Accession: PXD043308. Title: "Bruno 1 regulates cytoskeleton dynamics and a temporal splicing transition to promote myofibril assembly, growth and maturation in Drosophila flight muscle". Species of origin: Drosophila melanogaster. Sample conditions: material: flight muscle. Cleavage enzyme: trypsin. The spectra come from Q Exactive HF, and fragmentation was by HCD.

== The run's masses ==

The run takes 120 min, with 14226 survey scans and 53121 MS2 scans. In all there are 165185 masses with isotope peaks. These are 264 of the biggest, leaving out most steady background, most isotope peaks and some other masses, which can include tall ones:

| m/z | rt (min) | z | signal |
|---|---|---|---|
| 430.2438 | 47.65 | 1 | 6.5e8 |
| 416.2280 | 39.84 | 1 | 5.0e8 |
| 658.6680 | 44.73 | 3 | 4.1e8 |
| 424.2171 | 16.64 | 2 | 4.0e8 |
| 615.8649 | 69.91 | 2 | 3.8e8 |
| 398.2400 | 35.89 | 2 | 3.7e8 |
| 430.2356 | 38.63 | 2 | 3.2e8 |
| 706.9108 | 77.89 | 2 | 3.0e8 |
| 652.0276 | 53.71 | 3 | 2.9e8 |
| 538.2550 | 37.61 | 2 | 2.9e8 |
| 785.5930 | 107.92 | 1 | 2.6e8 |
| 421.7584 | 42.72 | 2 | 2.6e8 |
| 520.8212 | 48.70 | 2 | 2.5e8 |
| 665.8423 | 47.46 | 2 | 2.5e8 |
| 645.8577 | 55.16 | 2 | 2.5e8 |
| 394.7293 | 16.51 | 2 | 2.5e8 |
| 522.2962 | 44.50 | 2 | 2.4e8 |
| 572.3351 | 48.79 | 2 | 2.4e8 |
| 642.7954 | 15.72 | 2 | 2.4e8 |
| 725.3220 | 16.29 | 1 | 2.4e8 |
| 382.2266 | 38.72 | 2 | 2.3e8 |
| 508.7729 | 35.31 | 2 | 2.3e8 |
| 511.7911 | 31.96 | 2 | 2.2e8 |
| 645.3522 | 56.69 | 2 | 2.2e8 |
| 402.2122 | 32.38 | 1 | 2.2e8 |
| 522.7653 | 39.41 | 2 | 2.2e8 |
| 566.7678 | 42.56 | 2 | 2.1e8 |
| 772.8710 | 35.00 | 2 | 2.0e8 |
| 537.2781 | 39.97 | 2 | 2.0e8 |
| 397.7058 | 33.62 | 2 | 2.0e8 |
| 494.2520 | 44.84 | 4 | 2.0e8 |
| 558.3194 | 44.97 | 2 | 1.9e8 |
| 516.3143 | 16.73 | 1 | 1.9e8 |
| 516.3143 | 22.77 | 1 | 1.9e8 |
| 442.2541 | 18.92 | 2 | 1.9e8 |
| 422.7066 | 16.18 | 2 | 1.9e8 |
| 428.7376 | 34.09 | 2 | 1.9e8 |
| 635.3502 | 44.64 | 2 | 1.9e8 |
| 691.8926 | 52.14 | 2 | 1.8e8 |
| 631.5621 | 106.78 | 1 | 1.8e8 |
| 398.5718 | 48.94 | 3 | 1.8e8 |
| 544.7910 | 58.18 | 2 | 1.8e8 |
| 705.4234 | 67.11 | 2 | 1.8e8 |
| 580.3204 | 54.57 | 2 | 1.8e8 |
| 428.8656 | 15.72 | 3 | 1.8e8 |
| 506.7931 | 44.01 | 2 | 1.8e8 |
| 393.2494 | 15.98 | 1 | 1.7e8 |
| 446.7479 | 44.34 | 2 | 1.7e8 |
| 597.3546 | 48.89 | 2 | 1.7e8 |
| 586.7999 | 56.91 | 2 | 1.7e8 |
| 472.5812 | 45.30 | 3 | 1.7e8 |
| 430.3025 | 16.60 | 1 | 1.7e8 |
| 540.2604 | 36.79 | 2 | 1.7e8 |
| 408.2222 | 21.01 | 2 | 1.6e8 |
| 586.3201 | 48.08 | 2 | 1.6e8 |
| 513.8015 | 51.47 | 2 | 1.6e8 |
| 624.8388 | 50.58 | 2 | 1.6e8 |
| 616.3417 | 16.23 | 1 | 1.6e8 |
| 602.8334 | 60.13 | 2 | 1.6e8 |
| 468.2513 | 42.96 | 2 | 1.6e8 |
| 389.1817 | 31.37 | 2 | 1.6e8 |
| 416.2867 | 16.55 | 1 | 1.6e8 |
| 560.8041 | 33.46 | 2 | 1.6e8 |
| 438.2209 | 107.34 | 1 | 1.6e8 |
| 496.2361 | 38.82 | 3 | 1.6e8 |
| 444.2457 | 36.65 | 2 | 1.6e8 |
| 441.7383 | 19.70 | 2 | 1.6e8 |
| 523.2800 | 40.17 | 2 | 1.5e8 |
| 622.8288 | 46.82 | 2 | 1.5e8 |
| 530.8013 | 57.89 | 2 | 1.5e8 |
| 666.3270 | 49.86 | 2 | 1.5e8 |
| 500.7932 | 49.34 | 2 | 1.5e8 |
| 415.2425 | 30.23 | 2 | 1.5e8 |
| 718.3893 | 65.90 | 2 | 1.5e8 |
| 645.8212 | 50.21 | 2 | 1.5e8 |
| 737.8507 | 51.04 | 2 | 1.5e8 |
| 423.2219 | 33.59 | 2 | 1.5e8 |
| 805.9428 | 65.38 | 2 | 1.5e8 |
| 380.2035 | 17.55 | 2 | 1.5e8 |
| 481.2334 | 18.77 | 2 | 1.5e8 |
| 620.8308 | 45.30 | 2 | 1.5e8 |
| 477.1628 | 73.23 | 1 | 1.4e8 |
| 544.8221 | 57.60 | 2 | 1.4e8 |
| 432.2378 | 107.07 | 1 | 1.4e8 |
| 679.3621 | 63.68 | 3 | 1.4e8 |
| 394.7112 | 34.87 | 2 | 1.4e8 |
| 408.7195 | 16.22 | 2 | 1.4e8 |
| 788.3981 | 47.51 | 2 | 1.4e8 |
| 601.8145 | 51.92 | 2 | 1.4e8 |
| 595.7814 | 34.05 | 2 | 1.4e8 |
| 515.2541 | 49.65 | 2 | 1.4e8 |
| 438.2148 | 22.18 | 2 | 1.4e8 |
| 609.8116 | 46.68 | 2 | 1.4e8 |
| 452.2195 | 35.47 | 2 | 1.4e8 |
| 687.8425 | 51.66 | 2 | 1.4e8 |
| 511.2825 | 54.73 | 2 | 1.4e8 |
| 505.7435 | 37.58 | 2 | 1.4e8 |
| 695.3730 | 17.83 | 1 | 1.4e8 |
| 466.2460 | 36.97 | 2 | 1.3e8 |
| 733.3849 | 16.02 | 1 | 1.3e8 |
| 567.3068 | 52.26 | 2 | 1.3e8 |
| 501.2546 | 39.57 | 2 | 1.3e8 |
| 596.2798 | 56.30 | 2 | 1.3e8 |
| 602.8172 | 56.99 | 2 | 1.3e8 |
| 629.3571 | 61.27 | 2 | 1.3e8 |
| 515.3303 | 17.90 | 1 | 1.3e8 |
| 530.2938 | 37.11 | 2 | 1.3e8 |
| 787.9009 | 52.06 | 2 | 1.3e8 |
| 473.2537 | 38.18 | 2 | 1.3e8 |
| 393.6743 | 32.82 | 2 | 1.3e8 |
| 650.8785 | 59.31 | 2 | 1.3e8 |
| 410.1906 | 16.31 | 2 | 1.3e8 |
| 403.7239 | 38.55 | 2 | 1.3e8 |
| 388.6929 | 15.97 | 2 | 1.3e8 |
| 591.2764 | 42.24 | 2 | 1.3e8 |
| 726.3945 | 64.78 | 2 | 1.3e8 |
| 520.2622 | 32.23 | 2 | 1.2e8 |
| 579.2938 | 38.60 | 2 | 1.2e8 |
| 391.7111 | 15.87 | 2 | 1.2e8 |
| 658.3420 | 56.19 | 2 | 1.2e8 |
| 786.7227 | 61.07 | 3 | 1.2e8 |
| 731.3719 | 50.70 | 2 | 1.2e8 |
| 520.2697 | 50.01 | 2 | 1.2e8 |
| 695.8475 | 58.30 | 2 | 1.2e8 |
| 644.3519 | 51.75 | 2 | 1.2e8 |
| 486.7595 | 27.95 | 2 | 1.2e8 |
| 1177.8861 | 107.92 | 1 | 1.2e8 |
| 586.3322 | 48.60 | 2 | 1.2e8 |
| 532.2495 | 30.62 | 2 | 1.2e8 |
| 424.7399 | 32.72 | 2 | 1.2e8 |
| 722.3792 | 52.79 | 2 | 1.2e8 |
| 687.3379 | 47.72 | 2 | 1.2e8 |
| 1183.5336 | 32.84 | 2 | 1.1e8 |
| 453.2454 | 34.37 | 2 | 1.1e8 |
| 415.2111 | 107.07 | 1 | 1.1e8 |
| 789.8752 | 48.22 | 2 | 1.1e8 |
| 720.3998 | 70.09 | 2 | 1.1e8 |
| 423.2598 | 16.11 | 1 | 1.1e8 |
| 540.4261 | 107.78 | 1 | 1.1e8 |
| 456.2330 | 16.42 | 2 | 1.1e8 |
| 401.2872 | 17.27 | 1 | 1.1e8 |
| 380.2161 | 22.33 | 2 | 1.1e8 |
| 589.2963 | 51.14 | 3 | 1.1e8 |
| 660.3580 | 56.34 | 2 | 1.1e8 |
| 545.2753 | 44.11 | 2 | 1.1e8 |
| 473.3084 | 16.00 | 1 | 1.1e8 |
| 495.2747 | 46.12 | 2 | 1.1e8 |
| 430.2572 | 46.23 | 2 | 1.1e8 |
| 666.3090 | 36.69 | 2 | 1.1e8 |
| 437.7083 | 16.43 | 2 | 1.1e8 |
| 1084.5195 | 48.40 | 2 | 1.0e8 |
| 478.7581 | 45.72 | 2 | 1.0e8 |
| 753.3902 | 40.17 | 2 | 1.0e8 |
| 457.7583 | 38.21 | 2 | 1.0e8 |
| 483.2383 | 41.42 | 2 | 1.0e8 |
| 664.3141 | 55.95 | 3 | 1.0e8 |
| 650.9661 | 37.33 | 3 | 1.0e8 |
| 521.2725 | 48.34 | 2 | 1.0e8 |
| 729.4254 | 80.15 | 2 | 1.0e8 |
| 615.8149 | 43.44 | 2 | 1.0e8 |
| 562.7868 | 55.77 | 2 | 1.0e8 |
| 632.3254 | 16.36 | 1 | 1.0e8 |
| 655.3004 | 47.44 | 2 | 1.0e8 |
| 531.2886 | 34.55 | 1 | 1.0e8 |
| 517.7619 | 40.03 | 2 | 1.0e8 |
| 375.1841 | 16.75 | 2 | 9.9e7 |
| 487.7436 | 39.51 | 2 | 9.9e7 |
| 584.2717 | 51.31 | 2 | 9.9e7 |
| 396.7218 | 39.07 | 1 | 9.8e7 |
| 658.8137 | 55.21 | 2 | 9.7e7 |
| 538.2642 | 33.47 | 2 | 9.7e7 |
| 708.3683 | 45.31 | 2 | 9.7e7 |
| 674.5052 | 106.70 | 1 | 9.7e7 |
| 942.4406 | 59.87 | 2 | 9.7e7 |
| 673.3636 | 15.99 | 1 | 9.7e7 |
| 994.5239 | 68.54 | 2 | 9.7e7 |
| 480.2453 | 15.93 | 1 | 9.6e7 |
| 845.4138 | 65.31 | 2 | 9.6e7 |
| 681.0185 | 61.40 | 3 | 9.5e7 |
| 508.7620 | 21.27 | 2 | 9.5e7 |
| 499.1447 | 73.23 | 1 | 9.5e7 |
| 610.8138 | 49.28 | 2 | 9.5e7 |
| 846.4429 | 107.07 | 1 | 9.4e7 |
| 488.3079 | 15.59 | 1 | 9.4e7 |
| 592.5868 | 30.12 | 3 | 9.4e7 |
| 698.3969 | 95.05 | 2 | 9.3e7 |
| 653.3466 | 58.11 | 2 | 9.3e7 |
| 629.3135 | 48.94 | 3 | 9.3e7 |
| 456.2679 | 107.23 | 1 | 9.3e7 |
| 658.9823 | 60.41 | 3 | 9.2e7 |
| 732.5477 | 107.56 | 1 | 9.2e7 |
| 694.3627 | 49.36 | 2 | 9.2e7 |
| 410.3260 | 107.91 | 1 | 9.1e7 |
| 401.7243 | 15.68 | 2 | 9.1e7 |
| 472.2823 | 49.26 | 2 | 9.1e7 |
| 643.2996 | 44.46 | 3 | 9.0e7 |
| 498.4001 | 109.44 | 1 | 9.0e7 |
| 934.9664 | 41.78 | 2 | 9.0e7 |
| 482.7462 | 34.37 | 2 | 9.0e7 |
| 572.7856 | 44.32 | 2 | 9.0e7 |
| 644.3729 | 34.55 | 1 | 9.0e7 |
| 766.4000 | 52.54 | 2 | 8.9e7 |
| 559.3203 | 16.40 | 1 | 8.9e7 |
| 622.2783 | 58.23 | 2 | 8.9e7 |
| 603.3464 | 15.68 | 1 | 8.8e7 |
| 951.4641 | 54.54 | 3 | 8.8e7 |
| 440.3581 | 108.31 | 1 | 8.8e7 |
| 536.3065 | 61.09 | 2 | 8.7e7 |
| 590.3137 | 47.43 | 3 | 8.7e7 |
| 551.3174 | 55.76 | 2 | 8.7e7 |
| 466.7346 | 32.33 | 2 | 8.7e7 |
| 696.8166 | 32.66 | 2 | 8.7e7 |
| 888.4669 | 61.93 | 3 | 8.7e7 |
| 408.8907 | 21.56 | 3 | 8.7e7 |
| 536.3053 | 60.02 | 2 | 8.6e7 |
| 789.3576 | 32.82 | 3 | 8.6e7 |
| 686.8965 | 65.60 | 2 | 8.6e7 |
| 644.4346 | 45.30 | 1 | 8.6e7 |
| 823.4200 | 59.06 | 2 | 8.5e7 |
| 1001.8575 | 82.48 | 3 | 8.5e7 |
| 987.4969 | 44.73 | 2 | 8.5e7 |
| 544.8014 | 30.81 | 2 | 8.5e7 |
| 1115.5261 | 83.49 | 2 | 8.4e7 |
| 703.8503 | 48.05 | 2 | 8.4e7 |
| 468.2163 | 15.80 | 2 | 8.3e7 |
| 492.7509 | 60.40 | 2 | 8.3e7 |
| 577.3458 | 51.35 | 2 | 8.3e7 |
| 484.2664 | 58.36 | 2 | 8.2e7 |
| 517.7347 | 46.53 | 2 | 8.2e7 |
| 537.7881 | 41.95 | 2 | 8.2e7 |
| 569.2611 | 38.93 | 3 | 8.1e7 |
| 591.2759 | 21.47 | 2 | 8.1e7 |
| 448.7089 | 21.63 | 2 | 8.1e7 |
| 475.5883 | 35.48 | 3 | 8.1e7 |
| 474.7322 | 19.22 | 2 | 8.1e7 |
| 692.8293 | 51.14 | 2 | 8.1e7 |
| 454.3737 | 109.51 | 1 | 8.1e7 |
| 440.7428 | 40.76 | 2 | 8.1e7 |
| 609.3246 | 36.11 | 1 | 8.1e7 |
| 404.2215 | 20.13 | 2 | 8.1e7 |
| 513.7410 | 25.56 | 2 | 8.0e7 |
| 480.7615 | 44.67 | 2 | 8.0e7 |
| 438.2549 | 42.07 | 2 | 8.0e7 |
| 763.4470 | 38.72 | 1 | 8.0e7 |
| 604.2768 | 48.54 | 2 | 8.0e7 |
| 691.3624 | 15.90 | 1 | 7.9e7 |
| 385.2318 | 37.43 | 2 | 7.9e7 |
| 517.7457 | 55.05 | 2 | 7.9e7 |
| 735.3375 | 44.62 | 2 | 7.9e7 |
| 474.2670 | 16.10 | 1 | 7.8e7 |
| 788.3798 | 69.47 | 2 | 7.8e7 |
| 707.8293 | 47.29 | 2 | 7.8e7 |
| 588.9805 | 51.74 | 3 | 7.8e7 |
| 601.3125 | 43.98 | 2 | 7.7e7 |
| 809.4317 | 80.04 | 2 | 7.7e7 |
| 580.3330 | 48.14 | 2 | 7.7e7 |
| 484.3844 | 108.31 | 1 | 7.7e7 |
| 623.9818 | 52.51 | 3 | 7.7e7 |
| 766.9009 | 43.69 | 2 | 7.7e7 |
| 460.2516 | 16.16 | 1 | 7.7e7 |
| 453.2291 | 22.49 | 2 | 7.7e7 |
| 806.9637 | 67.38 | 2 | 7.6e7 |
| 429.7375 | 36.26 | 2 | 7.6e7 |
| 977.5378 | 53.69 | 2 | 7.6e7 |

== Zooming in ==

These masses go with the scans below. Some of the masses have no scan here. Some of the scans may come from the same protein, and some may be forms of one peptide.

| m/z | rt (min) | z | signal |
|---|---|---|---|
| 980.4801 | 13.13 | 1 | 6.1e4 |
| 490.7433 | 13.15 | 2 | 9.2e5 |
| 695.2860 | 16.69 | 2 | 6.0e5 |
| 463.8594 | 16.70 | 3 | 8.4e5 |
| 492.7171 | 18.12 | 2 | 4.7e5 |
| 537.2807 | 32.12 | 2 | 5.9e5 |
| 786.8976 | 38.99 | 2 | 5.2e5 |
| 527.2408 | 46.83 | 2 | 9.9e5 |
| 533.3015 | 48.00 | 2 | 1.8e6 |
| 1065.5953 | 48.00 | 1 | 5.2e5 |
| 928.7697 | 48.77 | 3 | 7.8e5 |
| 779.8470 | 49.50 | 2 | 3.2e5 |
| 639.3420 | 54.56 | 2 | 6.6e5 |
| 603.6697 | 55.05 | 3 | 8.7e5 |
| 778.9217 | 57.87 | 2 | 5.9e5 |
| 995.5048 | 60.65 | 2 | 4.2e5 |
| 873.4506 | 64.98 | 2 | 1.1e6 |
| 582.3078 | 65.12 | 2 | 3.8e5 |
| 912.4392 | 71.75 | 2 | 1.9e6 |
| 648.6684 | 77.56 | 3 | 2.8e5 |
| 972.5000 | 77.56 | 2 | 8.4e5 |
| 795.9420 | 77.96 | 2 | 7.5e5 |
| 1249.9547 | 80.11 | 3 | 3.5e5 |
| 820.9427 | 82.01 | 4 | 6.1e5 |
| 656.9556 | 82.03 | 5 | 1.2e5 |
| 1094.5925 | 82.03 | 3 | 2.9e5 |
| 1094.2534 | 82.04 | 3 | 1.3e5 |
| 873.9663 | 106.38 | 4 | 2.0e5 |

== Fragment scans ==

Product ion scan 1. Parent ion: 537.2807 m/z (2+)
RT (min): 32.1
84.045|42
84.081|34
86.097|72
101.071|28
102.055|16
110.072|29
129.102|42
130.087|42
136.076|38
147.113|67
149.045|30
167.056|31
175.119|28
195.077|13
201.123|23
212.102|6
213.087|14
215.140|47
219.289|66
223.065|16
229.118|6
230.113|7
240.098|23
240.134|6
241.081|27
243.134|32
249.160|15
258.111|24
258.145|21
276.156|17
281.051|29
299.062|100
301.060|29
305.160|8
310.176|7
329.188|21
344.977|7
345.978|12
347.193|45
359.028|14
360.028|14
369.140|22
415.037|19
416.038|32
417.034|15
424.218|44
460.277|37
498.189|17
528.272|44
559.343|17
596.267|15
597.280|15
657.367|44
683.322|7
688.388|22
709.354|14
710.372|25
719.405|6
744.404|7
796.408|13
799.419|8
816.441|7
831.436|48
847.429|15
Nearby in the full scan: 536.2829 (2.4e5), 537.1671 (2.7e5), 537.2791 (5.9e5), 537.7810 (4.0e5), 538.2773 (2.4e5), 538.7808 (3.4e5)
Interpreted peaks:
ion	m/z
y1	147.113
y2	276.156
y3	347.193
y4	460.277
y5	559.343
y6	688.388
y7	816.441
b2	258.111
y1-H2O	129.102
y1-NH3	130.087
y2-H2O	258.145
y7-NH3	799.419
b2-H2O	240.098
b2-NH3	241.081
b3-NH3	369.140
b5-H2O	596.267
b6-H2O	709.354
a1	101.071
a2	230.113
prec-H2O^2+	528.272
imm. E-H2O	84.045
imm. K-NH3	84.081
imm. L/I	86.097
imm. E	102.055
Sequence: QEQEVLAEK
Match probability: 90%

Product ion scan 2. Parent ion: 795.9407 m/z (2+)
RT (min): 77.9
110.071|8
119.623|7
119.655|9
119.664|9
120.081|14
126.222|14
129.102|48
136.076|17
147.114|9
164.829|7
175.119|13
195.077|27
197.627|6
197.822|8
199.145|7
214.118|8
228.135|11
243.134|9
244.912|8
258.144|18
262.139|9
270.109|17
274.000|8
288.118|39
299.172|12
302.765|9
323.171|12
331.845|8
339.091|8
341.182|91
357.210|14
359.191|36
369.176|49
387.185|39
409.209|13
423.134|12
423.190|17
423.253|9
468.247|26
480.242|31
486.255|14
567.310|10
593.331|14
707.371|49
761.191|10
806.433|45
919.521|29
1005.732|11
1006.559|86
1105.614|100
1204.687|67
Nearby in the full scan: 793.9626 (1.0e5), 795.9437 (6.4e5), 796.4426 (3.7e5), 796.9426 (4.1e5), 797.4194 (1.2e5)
Interpreted peaks:
ion	m/z
y1	147.114
y2	262.139
y3	409.209
y4	480.242
y5	593.331
y6	707.371
y7	806.433
y8	919.521
y9	1006.559
y10	1105.614
y11	1204.687
b3	288.118
b4	387.185
b5	486.255
y1-H2O	129.102
b3-H2O	270.109
b4-H2O	369.176
b5-H2O	468.247
b6-H2O	567.310
a4	359.191
int VV	199.145
int VN	214.118
int NL	228.135
int TGV	258.144
int NLA	299.172
int TGVV	357.210
imm. F	120.081
Sequence: ETGVVVSLVNLAFDK
Match probability: 99%

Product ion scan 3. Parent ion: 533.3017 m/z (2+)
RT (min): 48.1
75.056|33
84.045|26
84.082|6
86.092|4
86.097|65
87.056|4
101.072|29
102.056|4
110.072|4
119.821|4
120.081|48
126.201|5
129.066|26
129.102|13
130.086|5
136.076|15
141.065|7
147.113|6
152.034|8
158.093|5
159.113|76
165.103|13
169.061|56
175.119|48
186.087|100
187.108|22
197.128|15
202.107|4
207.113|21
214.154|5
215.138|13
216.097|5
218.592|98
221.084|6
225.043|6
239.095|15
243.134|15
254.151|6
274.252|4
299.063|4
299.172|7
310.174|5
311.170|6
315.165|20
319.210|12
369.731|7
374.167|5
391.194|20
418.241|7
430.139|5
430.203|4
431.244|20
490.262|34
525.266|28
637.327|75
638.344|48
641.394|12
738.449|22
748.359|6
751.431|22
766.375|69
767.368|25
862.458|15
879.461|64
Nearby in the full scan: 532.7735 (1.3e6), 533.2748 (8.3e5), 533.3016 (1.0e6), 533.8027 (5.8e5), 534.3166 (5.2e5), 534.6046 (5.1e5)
Interpreted peaks:
ion	m/z
y1	147.113
y2	310.174
y5	525.266
y6	638.344
y7	751.431
b2	187.108
b3	315.165
y1-H2O	129.102
y1-NH3	130.086
y6-NH3^2+	311.170
y8-NH3	862.458
y8-H2O^2+	431.244
a2	159.113
int GSA	216.097
imm. Q-NH3	84.045
imm. K-NH3	84.082
imm. L/I	86.097
imm. Q	101.072
imm. Y	136.076
Sequence: SVQLLGSAYK
Match probability: 99%
Likely also present: GQLEFVTDR (2+, m/z 532.77): y1 175.119, b2 186.087, b3 299.172, y3 391.194, y4 490.262, y5 637.327, y6 766.375

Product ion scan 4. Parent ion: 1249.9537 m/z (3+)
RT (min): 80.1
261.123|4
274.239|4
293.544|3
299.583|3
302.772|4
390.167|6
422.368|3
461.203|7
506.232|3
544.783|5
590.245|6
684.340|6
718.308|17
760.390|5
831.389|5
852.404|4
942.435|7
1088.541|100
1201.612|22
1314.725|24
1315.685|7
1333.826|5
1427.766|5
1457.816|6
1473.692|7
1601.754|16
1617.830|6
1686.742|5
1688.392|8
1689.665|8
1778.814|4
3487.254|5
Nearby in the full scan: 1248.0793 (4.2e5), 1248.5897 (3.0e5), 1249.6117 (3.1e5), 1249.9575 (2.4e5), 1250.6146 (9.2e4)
Interpreted peaks:
ion	m/z
y10	1088.541
y10^2+	544.783
y11	1201.612
y12	1314.725
y13	1427.766
b6	684.340
b13	1473.692
b14	1601.754
int PY	261.123
int PYE	390.167
int PYEA	461.203
int PYEAE	590.245
int PYEAEQ	718.308
Sequence: LSAEPWPEDATLYQPYEAEQILLPENASC[Carbamidomethyl]LAVK as its M+2 isotope
Match probability: 60%
Other candidates: another sequence or form (prob. 40%)

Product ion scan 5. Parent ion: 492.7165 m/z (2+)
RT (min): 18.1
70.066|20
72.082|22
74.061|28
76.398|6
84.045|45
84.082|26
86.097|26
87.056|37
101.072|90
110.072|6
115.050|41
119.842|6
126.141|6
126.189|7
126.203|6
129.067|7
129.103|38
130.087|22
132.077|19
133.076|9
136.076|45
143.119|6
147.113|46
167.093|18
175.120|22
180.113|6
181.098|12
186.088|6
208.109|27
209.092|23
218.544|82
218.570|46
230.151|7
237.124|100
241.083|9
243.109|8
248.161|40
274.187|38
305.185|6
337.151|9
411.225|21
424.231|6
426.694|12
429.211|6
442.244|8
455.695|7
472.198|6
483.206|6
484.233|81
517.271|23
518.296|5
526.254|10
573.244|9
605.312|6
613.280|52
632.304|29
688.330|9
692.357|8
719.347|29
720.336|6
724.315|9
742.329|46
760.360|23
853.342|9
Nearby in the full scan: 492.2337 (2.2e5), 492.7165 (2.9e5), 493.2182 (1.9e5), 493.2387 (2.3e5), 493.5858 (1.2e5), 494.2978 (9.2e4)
Interpreted peaks:
ion	m/z
y1	147.113
y2	248.161
y3	411.225
y4	526.254
y5	613.280
y6	742.329
b2	115.050
b3	243.109
y1-H2O	129.103
y1-NH3	130.087
y2-H2O	230.151
y6-H2O	724.315
y7-H2O^2+	426.694
y8-NH3^2+	455.695
a2	87.056
imm. T	74.061
imm. E-H2O	84.045
imm. K-NH3	84.082
imm. Q	101.072
imm. Y	136.076
Sequence: GGQESDYTK
Match probability: 99%

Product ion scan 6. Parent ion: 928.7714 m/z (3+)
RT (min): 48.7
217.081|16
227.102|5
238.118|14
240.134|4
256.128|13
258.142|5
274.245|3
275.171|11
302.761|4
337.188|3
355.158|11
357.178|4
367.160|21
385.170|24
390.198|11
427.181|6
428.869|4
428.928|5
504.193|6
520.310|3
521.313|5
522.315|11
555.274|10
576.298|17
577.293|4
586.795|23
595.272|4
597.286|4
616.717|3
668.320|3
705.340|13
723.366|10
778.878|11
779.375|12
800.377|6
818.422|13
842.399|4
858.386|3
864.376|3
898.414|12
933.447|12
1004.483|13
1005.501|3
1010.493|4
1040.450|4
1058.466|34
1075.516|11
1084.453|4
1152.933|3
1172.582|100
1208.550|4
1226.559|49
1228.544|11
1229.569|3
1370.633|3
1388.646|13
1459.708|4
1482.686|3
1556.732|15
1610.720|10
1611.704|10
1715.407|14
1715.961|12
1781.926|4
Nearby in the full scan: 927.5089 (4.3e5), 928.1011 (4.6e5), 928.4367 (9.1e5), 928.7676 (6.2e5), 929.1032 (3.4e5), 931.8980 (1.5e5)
Interpreted peaks:
ion	m/z
y2	275.171
y3	390.198
y5	576.298
y6	705.340
y7	818.422
y8	933.447
y9	1004.483
y10	1075.516
y11	1172.582
y11^2+	586.795
y13	1388.646
y14	1459.708
y15	1556.732
y15^2+	778.878
b2	217.081
b5	504.193
b8	858.386
b10	1058.466
b12	1226.559
b16	1610.720
y2-NH3	258.142
y13-H2O	1370.633
b10-H2O	1040.450
b12-H2O	1208.550
int PE	227.102
int PAS-H2O	238.118
int APA	240.134
int PAS	256.128
int PAPA	337.188
int PAAD	355.158
int PASE	385.170
int PEAE	427.181
int PEAEPA	595.272
int PAADLE	597.286
y15^2+ iso1	779.375
Sequence: SETDAKPEAEPAPASEPAADLESVDQK as its M+2 isotope
Match probability: 99%

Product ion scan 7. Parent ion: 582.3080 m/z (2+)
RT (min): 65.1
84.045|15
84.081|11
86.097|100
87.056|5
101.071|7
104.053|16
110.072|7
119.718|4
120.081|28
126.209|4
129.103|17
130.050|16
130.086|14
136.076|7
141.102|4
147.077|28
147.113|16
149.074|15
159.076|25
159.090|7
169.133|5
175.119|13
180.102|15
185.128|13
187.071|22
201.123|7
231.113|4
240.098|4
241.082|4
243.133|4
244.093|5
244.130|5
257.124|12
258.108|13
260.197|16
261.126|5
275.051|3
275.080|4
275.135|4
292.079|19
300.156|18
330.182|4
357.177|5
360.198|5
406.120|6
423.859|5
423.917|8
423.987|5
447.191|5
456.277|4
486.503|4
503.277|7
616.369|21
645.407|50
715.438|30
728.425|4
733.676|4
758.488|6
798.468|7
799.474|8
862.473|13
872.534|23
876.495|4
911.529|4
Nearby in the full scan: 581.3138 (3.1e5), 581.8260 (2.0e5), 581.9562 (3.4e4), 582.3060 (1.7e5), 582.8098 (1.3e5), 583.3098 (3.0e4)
Interpreted peaks:
ion	m/z
y1	175.119
y5	645.407
y6	758.488
y7	872.534
b2	292.079
b3	406.120
imm. L/I	86.097
imm. N	87.056
imm. M	104.053
imm. F	120.081
Sequence: MC[Carbamidomethyl]NLPFLIR
Match probability: 98%
Likely also present: DALM[Oxidation]VLNELK (2+, m/z 581.31): y1 147.113, b2 187.071, y2 260.197, b3 300.156, b4 447.191, y5 616.369, y6 715.438, y7 862.473

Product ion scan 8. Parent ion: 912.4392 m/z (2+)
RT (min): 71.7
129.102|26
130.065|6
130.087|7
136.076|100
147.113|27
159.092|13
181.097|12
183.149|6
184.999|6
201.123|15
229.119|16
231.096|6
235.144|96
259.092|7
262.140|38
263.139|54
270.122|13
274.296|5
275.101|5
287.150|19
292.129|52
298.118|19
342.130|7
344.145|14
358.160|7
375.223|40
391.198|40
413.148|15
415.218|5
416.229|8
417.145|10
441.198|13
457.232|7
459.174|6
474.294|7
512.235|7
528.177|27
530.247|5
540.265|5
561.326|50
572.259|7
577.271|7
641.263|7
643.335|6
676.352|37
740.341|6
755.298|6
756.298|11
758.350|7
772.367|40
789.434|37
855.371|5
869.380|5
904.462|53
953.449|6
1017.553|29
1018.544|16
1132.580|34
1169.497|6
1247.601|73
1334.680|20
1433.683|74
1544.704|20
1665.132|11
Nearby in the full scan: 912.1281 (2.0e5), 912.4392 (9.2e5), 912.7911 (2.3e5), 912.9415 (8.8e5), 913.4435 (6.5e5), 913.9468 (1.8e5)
Interpreted peaks:
ion	m/z
y1	147.113
y2	262.140
y3	375.223
y4	474.294
y5	561.326
y6	676.352
y7	789.434
y8	904.462
y9	1017.553
y10	1132.580
y11	1247.601
y12	1433.683
b2	263.139
b3	391.198
b4	577.271
y1-H2O	129.102
y1-NH3	130.087
y13-H2O^2+	772.367
a2	235.144
int DL-CO	201.123
int DL	229.119
int YQ	292.129
int DDL	344.145
int IDSV	415.218
int DLDI	457.232
int DDLD	459.174
imm. Y	136.076
imm. W	159.092
Sequence: VYQWDDLDIDSVIDK
Match probability: 99%

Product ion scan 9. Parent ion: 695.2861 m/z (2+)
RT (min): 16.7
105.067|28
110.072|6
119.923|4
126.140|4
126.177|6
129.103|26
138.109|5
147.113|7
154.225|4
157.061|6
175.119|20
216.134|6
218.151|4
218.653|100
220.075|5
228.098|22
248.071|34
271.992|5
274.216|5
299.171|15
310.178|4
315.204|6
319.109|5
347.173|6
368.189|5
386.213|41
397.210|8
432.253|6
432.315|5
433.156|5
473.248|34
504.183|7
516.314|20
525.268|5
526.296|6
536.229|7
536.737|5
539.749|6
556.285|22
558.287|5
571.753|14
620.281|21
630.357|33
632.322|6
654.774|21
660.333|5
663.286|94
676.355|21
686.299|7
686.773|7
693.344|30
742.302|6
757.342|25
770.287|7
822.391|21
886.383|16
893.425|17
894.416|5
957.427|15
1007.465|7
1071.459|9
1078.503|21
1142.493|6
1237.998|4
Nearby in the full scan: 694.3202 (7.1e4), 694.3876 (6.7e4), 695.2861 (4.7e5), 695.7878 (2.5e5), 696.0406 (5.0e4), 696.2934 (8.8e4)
Interpreted peaks:
ion	m/z
y1	175.119
y4	386.213
y5	473.248
y6	620.281
y7	757.342
y8	886.383
y9	957.427
y10	1071.459
y10^2+	536.229
y11	1142.493
y11^2+	571.753
b2	248.071
b3	319.109
b4	433.156
b5	504.183
b7	770.287
y6-CH4SO	556.285
y7-CH4SO	693.344
y9-CH4SO	893.425
y10-CH4SO	1007.465
y11-CH4SO	1078.503
a2	220.075
prec-CH4SO^2+	663.286
prec-NH3^2+	686.773
imm. H	110.072
Sequence: SC[Carbamidomethyl]ANAEHM[Oxidation]SPGGR
Match probability: 99%

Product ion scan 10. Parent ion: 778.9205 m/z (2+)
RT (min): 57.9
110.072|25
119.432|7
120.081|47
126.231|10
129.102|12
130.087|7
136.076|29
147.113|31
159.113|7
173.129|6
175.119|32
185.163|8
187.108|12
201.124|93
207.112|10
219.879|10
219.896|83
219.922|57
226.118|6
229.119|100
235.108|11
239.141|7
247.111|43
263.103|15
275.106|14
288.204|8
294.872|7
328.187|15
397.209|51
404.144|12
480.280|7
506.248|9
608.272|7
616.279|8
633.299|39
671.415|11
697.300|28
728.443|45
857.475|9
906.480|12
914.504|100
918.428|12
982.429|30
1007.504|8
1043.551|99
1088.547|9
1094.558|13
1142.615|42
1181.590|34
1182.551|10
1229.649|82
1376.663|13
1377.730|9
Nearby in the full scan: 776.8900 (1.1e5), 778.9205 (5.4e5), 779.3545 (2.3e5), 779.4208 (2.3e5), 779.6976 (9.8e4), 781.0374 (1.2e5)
Interpreted peaks:
ion	m/z
y1	175.119
y2	288.204
y6	671.415
y7	728.443
y8	857.475
y9	914.504
y10	1043.551
y11	1142.615
y12	1229.649
b2	229.119
b3	328.187
b4-H2O	397.209
a2	201.124
int VS-CO	159.113
int VS	187.108
Sequence: DLVSVEGEGGQVVLR
Match probability: 99%
Likely also present: FDISSTSTIVEETK (2+, m/z 778.89): y1 147.113, b2 263.103, y4 506.248, y8 906.480, y10 1094.558, y11 1181.590

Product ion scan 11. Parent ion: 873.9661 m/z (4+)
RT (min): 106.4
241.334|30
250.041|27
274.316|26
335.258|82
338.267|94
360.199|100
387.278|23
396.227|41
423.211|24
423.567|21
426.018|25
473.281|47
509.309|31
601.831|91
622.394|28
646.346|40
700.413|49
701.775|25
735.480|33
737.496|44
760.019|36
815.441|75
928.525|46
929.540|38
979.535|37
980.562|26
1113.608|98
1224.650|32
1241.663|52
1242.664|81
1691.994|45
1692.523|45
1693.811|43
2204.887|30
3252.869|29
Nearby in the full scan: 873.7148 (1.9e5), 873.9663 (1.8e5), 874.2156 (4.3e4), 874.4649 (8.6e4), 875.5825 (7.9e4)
Interpreted peaks: no assignments
Sequence: no peptide assigned

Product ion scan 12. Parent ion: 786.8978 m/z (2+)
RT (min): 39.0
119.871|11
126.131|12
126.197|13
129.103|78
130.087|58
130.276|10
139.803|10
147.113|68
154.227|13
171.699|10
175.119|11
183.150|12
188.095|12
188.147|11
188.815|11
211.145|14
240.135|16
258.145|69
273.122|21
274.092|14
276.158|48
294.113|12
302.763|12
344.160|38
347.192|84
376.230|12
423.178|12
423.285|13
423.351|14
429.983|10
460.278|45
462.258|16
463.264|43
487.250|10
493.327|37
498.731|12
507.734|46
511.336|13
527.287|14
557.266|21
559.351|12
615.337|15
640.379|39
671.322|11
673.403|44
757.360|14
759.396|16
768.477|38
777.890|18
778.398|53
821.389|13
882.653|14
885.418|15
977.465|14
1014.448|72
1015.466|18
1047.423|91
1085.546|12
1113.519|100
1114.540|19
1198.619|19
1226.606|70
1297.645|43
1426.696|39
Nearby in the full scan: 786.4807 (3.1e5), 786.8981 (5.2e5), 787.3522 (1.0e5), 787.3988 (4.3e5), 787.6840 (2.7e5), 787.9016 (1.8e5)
Compared with scan 1, the neutral mass is about 499.23 Da heavier. Recurring here: scan 1's y1, y2, y3, y4 and y5. Shifted by that mass: that scan's b2 to 757.360 (b6 here).
Interpreted peaks:
ion	m/z
y1	147.113
y2	276.158
y3	347.192
y4	460.278
y5	559.351
y10^2+	615.337
b6	757.360
b7	885.418
b8	1014.448
b8^2+	507.734
b9	1113.519
b9^2+	557.266
b10	1226.606
b11	1297.645
b12	1426.696
y1-H2O	129.103
y1-NH3	130.087
y2-H2O	258.145
b8-H2O^2+	498.731
a10	1198.619
prec-H2O^2+	777.890
prec-NH3^2+	778.398
Sequence: EVDRQEQEVLAEK
Match probability: 99%

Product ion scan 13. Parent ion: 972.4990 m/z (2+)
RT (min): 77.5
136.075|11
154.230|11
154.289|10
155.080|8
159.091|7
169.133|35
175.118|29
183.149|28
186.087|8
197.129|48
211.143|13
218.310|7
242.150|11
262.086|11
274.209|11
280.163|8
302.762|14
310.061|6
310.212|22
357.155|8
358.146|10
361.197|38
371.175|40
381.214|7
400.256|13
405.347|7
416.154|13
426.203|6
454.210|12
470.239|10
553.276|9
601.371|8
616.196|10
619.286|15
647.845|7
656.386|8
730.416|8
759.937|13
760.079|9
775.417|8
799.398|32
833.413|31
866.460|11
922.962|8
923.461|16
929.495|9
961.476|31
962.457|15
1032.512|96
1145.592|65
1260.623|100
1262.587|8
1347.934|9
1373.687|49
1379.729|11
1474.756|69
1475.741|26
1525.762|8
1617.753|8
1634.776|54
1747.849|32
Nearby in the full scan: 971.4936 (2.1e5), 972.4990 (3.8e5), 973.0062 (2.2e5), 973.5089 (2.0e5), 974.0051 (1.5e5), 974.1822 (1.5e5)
Interpreted peaks:
ion	m/z
y1	175.118
y2	361.197
y4	619.286
y6	833.413
y7	961.476
y8	1032.512
y9	1145.592
y10	1260.623
y11	1373.687
y12	1474.756
y13	1634.776
y14	1747.849
y15^2+	922.962
b2	197.129
b3	310.212
b4	470.239
b7	799.398
y13-NH3	1617.753
b5-H2O	553.276
a2	169.133
int PL-CO	183.149
int PL	211.143
int C[Carbamidomethyl]T	262.086
int PLC[Carbamidomethyl]	371.175
imm. W	159.091
y15^2+ iso1	923.461
Sequence: VPLC[Carbamidomethyl]TIDLAQTIEEWR
Match probability: 99%

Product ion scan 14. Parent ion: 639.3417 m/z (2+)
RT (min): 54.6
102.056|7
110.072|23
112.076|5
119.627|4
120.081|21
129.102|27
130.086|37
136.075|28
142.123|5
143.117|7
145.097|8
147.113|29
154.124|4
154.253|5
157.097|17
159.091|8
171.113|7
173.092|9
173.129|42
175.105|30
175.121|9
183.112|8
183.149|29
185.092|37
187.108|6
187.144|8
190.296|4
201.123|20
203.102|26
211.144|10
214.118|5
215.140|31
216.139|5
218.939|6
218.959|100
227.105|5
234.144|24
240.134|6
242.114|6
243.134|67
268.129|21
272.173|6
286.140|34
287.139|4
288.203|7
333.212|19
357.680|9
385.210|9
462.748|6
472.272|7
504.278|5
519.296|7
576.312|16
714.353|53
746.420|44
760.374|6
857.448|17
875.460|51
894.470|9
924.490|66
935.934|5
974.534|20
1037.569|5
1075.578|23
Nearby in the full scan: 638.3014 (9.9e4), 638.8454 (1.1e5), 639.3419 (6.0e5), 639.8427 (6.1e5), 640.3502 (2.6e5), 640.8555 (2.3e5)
Interpreted peaks:
ion	m/z
y1	147.113
y2	234.144
y3	333.212
y4	519.296
y5	576.312
y7	746.420
y8	875.460
y9	974.534
y10	1075.578
b2	203.102
y1-H2O	129.102
y1-NH3	130.086
y8-H2O	857.448
b2-H2O	185.092
b3-H2O	286.140
b4-H2O	385.210
a2	175.105
imm. E	102.056
imm. W	159.091
Sequence: TTTVEGLGWVSK
Match probability: 99%

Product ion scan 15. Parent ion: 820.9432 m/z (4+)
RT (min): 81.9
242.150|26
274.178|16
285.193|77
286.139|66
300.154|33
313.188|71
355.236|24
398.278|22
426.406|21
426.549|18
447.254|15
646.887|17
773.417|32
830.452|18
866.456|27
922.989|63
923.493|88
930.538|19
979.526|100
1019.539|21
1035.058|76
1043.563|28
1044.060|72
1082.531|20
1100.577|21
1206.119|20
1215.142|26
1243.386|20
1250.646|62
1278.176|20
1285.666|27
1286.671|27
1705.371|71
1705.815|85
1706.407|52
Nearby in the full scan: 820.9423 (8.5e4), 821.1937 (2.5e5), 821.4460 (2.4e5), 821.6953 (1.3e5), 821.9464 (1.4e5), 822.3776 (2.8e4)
Interpreted peaks:
ion	m/z
y4	447.254
y9	1019.539
y13^2+	773.417
y15^2+	866.456
y16^2+	922.989
y17^2+	979.526
y18^2+	1043.563
y23^2+	1285.666
b4	313.188
b12	1082.531
y18-NH3^2+	1035.058
y21-NH3^2+	1206.119
a4	285.193
int AGI	242.150
int ADV	286.139
int LAD	300.154
int IQL	355.236
y16^2+ iso1	923.493
Sequence: AAGILADVAADNIQLLADLYHLQHLHGNVSK
Match probability: 90%

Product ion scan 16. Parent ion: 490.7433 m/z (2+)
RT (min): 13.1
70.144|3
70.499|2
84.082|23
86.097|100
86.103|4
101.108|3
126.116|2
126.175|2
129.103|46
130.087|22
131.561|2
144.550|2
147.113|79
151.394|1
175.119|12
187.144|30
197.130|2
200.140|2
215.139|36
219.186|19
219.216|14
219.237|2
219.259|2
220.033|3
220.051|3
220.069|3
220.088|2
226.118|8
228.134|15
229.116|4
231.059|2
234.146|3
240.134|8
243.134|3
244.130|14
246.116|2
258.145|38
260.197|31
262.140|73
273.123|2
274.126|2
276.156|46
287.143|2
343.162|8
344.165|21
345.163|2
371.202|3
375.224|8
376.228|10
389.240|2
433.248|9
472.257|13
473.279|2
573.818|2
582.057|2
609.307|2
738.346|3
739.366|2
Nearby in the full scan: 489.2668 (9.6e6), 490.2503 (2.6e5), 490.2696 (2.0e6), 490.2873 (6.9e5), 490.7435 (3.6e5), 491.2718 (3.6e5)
Interpreted peaks:
ion	m/z
y1	147.113
y2	234.146
y3	371.202
y5	609.307
y6	738.346
b2	243.134
y1-H2O	129.103
y1-NH3	130.087
a2	215.139
imm. K-NH3	84.082
imm. L/I	86.097
imm. K	101.108
Sequence: LEETHHSK
Match probability: 90%

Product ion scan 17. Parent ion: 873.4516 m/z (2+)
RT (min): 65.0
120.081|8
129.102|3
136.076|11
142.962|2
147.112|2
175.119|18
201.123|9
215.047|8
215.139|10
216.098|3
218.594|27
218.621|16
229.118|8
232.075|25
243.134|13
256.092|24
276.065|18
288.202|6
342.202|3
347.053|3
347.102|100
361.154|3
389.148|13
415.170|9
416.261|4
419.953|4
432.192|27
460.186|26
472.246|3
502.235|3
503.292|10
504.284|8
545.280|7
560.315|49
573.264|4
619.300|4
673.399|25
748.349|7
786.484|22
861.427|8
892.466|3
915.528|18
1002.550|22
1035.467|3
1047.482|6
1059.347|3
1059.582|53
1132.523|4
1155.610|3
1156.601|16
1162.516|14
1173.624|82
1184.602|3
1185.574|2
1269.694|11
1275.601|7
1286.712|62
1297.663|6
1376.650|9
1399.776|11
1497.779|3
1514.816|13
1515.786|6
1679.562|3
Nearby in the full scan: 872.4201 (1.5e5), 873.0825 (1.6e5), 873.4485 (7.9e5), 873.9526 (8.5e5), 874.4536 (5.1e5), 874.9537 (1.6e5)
Interpreted peaks:
ion	m/z
y1	175.119
y2	288.202
y3	416.261
y4	503.292
y5	560.315
y6	673.399
y7	786.484
y8	915.528
y9	1002.550
y10	1059.582
y11	1173.624
y12	1286.712
y13	1399.776
y14	1514.816
b2	232.075
b3	347.102
b4	460.186
b5	573.264
y11-H2O	1155.610
y11-NH3	1156.601
y12-NH3	1269.694
y14-NH3	1497.779
a4	432.192
int DI-CO	201.123
int EL-CO	215.139
int SQ	216.098
int DI	229.118
int EL	243.134
int C[Carbamidomethyl]D	276.065
int DIL	342.202
int C[Carbamidomethyl]DI	389.148
int C[Carbamidomethyl]DIL	502.235
Sequence: AC[Carbamidomethyl]DILNGSELLGSQLR
Match probability: 90%

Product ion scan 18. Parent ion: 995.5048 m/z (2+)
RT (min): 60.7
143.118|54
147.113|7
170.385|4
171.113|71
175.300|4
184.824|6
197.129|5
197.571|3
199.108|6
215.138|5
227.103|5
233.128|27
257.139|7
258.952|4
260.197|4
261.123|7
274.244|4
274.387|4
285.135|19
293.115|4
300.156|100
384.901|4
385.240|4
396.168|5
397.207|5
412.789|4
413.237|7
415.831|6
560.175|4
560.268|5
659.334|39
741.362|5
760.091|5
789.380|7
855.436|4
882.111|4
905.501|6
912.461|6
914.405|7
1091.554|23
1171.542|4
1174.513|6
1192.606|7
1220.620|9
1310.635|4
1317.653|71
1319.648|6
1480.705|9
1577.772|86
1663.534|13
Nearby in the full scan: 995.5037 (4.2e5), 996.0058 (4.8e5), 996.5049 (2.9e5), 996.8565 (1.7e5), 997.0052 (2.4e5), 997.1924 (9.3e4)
Interpreted peaks:
ion	m/z
y1	147.113
y9	905.501
y11	1091.554
y12	1220.620
y13	1317.653
y13^2+	659.334
y14	1480.705
y15	1577.772
y15^2+	789.380
b2	171.113
b3	300.156
b4	413.237
a2	143.118
int PE-CO	199.108
int PE	227.103
int PY-CO	233.128
int PY	261.123
Sequence: AVEIPYPEGETSDVVSAVK
Match probability: 99%

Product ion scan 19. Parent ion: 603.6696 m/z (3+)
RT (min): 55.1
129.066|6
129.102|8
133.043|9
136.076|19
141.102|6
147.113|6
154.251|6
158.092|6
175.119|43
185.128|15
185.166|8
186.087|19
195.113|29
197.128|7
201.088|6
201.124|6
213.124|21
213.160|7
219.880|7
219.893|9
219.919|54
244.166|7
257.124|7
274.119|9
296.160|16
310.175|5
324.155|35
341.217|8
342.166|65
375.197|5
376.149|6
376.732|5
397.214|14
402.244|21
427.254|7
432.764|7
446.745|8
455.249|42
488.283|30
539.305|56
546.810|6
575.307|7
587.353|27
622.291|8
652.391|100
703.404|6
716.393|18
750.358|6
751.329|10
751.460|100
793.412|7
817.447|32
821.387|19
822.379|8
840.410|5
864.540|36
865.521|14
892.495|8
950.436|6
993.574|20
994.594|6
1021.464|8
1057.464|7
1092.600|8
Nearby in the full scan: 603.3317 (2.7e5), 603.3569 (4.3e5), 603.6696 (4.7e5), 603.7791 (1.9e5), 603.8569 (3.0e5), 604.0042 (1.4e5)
Interpreted peaks:
ion	m/z
y1	175.119
y3	375.197
y4	488.283
y5	587.353
y6	716.393
y7	817.447
b7	793.412
b7^2+	397.214
b8	892.495
b8^2+	446.745
b10	1092.600
b10^2+	546.810
y1-NH3	158.092
Sequence: KIEHVGEVVTEVIAER as its M+1 isotope
Match probability: 99%

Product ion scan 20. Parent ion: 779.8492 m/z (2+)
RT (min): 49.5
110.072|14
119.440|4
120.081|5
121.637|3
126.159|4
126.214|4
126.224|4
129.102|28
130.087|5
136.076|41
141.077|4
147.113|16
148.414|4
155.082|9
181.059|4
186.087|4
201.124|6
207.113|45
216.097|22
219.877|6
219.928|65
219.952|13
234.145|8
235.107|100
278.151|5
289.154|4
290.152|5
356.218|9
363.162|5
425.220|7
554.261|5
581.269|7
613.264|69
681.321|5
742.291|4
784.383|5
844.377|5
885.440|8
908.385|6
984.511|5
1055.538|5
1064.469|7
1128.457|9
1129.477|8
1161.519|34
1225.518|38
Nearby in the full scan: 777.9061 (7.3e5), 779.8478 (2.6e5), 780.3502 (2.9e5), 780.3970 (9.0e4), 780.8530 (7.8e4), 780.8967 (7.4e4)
Interpreted peaks:
ion	m/z
y1	147.113
y2	234.145
y7	908.385
y9	1128.457
y10	1225.518
y10^2+	613.264
b2	235.107
y1-H2O	129.102
y1-NH3	130.087
y6-CH4SO	681.321
y7-CH4SO	844.377
y9-CH4SO	1064.469
y10-CH4SO	1161.519
a2	207.113
int PG	155.082
imm. Y	136.076
Sequence: YAVPGYYM[Oxidation]NSYSK
Match probability: 99%

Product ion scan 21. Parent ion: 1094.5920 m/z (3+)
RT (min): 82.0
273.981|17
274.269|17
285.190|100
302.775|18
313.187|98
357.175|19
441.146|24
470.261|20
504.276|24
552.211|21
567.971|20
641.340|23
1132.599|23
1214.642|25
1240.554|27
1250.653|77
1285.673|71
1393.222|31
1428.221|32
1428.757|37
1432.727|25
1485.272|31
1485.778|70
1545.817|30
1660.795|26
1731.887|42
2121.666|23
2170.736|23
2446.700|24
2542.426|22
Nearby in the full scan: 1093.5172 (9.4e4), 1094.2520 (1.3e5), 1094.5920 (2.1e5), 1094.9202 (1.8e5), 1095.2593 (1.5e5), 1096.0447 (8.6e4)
Interpreted peaks:
ion	m/z
y5	504.276
y6	641.340
y12	1432.727
y13	1545.817
y15	1731.887
y21^2+	1214.642
y23^2+	1285.673
y26^2+	1428.221
b4	313.187
a4	285.190
int ADVA	357.175
Sequence: AAGILADVAADNIQLLADLYHLQHLHGNVSK as its M+1 isotope
Match probability: 90%

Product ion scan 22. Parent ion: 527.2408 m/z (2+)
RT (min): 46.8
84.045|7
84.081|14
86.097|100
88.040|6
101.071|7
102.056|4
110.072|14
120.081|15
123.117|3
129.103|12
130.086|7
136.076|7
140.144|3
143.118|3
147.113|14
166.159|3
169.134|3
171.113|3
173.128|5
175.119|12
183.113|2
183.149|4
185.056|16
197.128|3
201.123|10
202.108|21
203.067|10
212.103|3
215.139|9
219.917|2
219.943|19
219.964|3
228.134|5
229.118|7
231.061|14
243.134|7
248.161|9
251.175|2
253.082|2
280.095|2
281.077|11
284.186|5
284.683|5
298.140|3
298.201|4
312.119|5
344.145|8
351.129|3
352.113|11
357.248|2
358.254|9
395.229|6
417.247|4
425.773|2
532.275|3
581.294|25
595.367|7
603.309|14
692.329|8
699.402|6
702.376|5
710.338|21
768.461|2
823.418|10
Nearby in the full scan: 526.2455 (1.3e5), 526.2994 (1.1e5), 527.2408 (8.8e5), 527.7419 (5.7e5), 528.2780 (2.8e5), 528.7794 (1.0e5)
Interpreted peaks:
ion	m/z
y1	147.113
y2	248.161
y3	395.229
y5	581.294
y6	710.338
y7	823.418
b2	231.061
b3	344.145
y1-H2O	129.103
y1-NH3	130.086
y6-H2O	692.329
a1	88.040
a2	203.067
int DL-CO	201.123
int LE-CO	215.139
int DL	229.118
int LE	243.134
imm. E-H2O	84.045
imm. K-NH3	84.081
imm. L/I	86.097
imm. E	102.056
imm. F	120.081
Sequence: DDLEGEFTK
Match probability: 99%

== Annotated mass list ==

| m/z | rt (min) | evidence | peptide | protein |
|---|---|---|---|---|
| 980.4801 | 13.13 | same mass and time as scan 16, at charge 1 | LEETHHSK | Syt1 |
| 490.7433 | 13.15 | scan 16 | LEETHHSK | Syt1 |
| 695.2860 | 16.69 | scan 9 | SC[Carbamidomethyl]ANAEHM[Oxidation]SPGGR | Mtx2 |
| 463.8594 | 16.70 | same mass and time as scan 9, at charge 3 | SC[Carbamidomethyl]ANAEHM[Oxidation]SPGGR | Mtx2 |
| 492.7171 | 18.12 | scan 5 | GGQESDYTK | Gip |
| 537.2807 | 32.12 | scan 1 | QEQEVLAEK | Syt1 |
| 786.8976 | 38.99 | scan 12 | EVDRQEQEVLAEK | Syt1 |
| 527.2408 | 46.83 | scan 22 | DDLEGEFTK | Rsf1 |
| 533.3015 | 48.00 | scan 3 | SVQLLGSAYK | Syt1 |
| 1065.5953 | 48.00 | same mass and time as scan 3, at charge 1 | SVQLLGSAYK | Syt1 |
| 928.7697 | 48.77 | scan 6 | SETDAKPEAEPAPASEPAADLESVDQK as its M+2 isotope | Syt1 |
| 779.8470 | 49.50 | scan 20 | YAVPGYYM[Oxidation]NSYSK | Gip |
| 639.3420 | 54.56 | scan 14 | TTTVEGLGWVSK | Gip |
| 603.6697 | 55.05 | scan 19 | KIEHVGEVVTEVIAER as its M+1 isotope | Syt1 |
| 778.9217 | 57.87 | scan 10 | DLVSVEGEGGQVVLR | a variant or close relative of Syt1 |
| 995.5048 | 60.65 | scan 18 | AVEIPYPEGETSDVVSAVK | Gip |
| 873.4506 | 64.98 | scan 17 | AC[Carbamidomethyl]DILNGSELLGSQLR | Rsf1 |
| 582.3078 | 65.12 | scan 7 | MC[Carbamidomethyl]NLPFLIR | Mtx2 |
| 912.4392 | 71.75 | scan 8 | VYQWDDLDIDSVIDK | Mtx2 |
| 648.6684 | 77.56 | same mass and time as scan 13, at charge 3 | VPLC[Carbamidomethyl]TIDLAQTIEEWR | Syt1 |
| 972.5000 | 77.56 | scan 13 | VPLC[Carbamidomethyl]TIDLAQTIEEWR | Syt1 |
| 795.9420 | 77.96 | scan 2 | ETGVVVSLVNLAFDK | Gip |
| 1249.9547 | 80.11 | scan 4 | LSAEPWPEDATLYQPYEAEQILLPENASC[Carbamidomethyl]LAVK as its M+2 isotope (uncertain) | Mtx2, if the peptide is right |
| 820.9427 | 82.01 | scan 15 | AAGILADVAADNIQLLADLYHLQHLHGNVSK | Gip |
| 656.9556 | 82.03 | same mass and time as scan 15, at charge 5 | AAGILADVAADNIQLLADLYHLQHLHGNVSK | Gip |
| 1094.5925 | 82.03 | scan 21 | AAGILADVAADNIQLLADLYHLQHLHGNVSK as its M+1 isotope | Gip |
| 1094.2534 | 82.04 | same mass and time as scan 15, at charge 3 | AAGILADVAADNIQLLADLYHLQHLHGNVSK | Gip |
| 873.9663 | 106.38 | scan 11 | unknown | - |

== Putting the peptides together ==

- Scans 1, 3, 6, 10, 12, 13, 16 and 19: 8 peptides of Synaptotagmin 1 (Syt1, P21521) or of its close relatives.
- Scans 2, 5, 14, 15, 18, 20 and 21: 6 peptides of Putative hydroxypyruvate isomerase (Gip, P36951). These scans cover residues 34-67, 114-122, 150-193 and 248-259 of its 264 residues.
- Scans 7, 8 and 9: 3 peptides of LD33138p (Mtx2, Q9VW58). These scans cover residues 52-73 and 176-190 of its 269 residues. Scan 4 may belong here too.
- Scans 17 and 22: 2 peptides of RNA-binding protein Rsf1 (Rsf1, Q24491). These scans cover residues 21-29 and 59-74 of its 197 residues.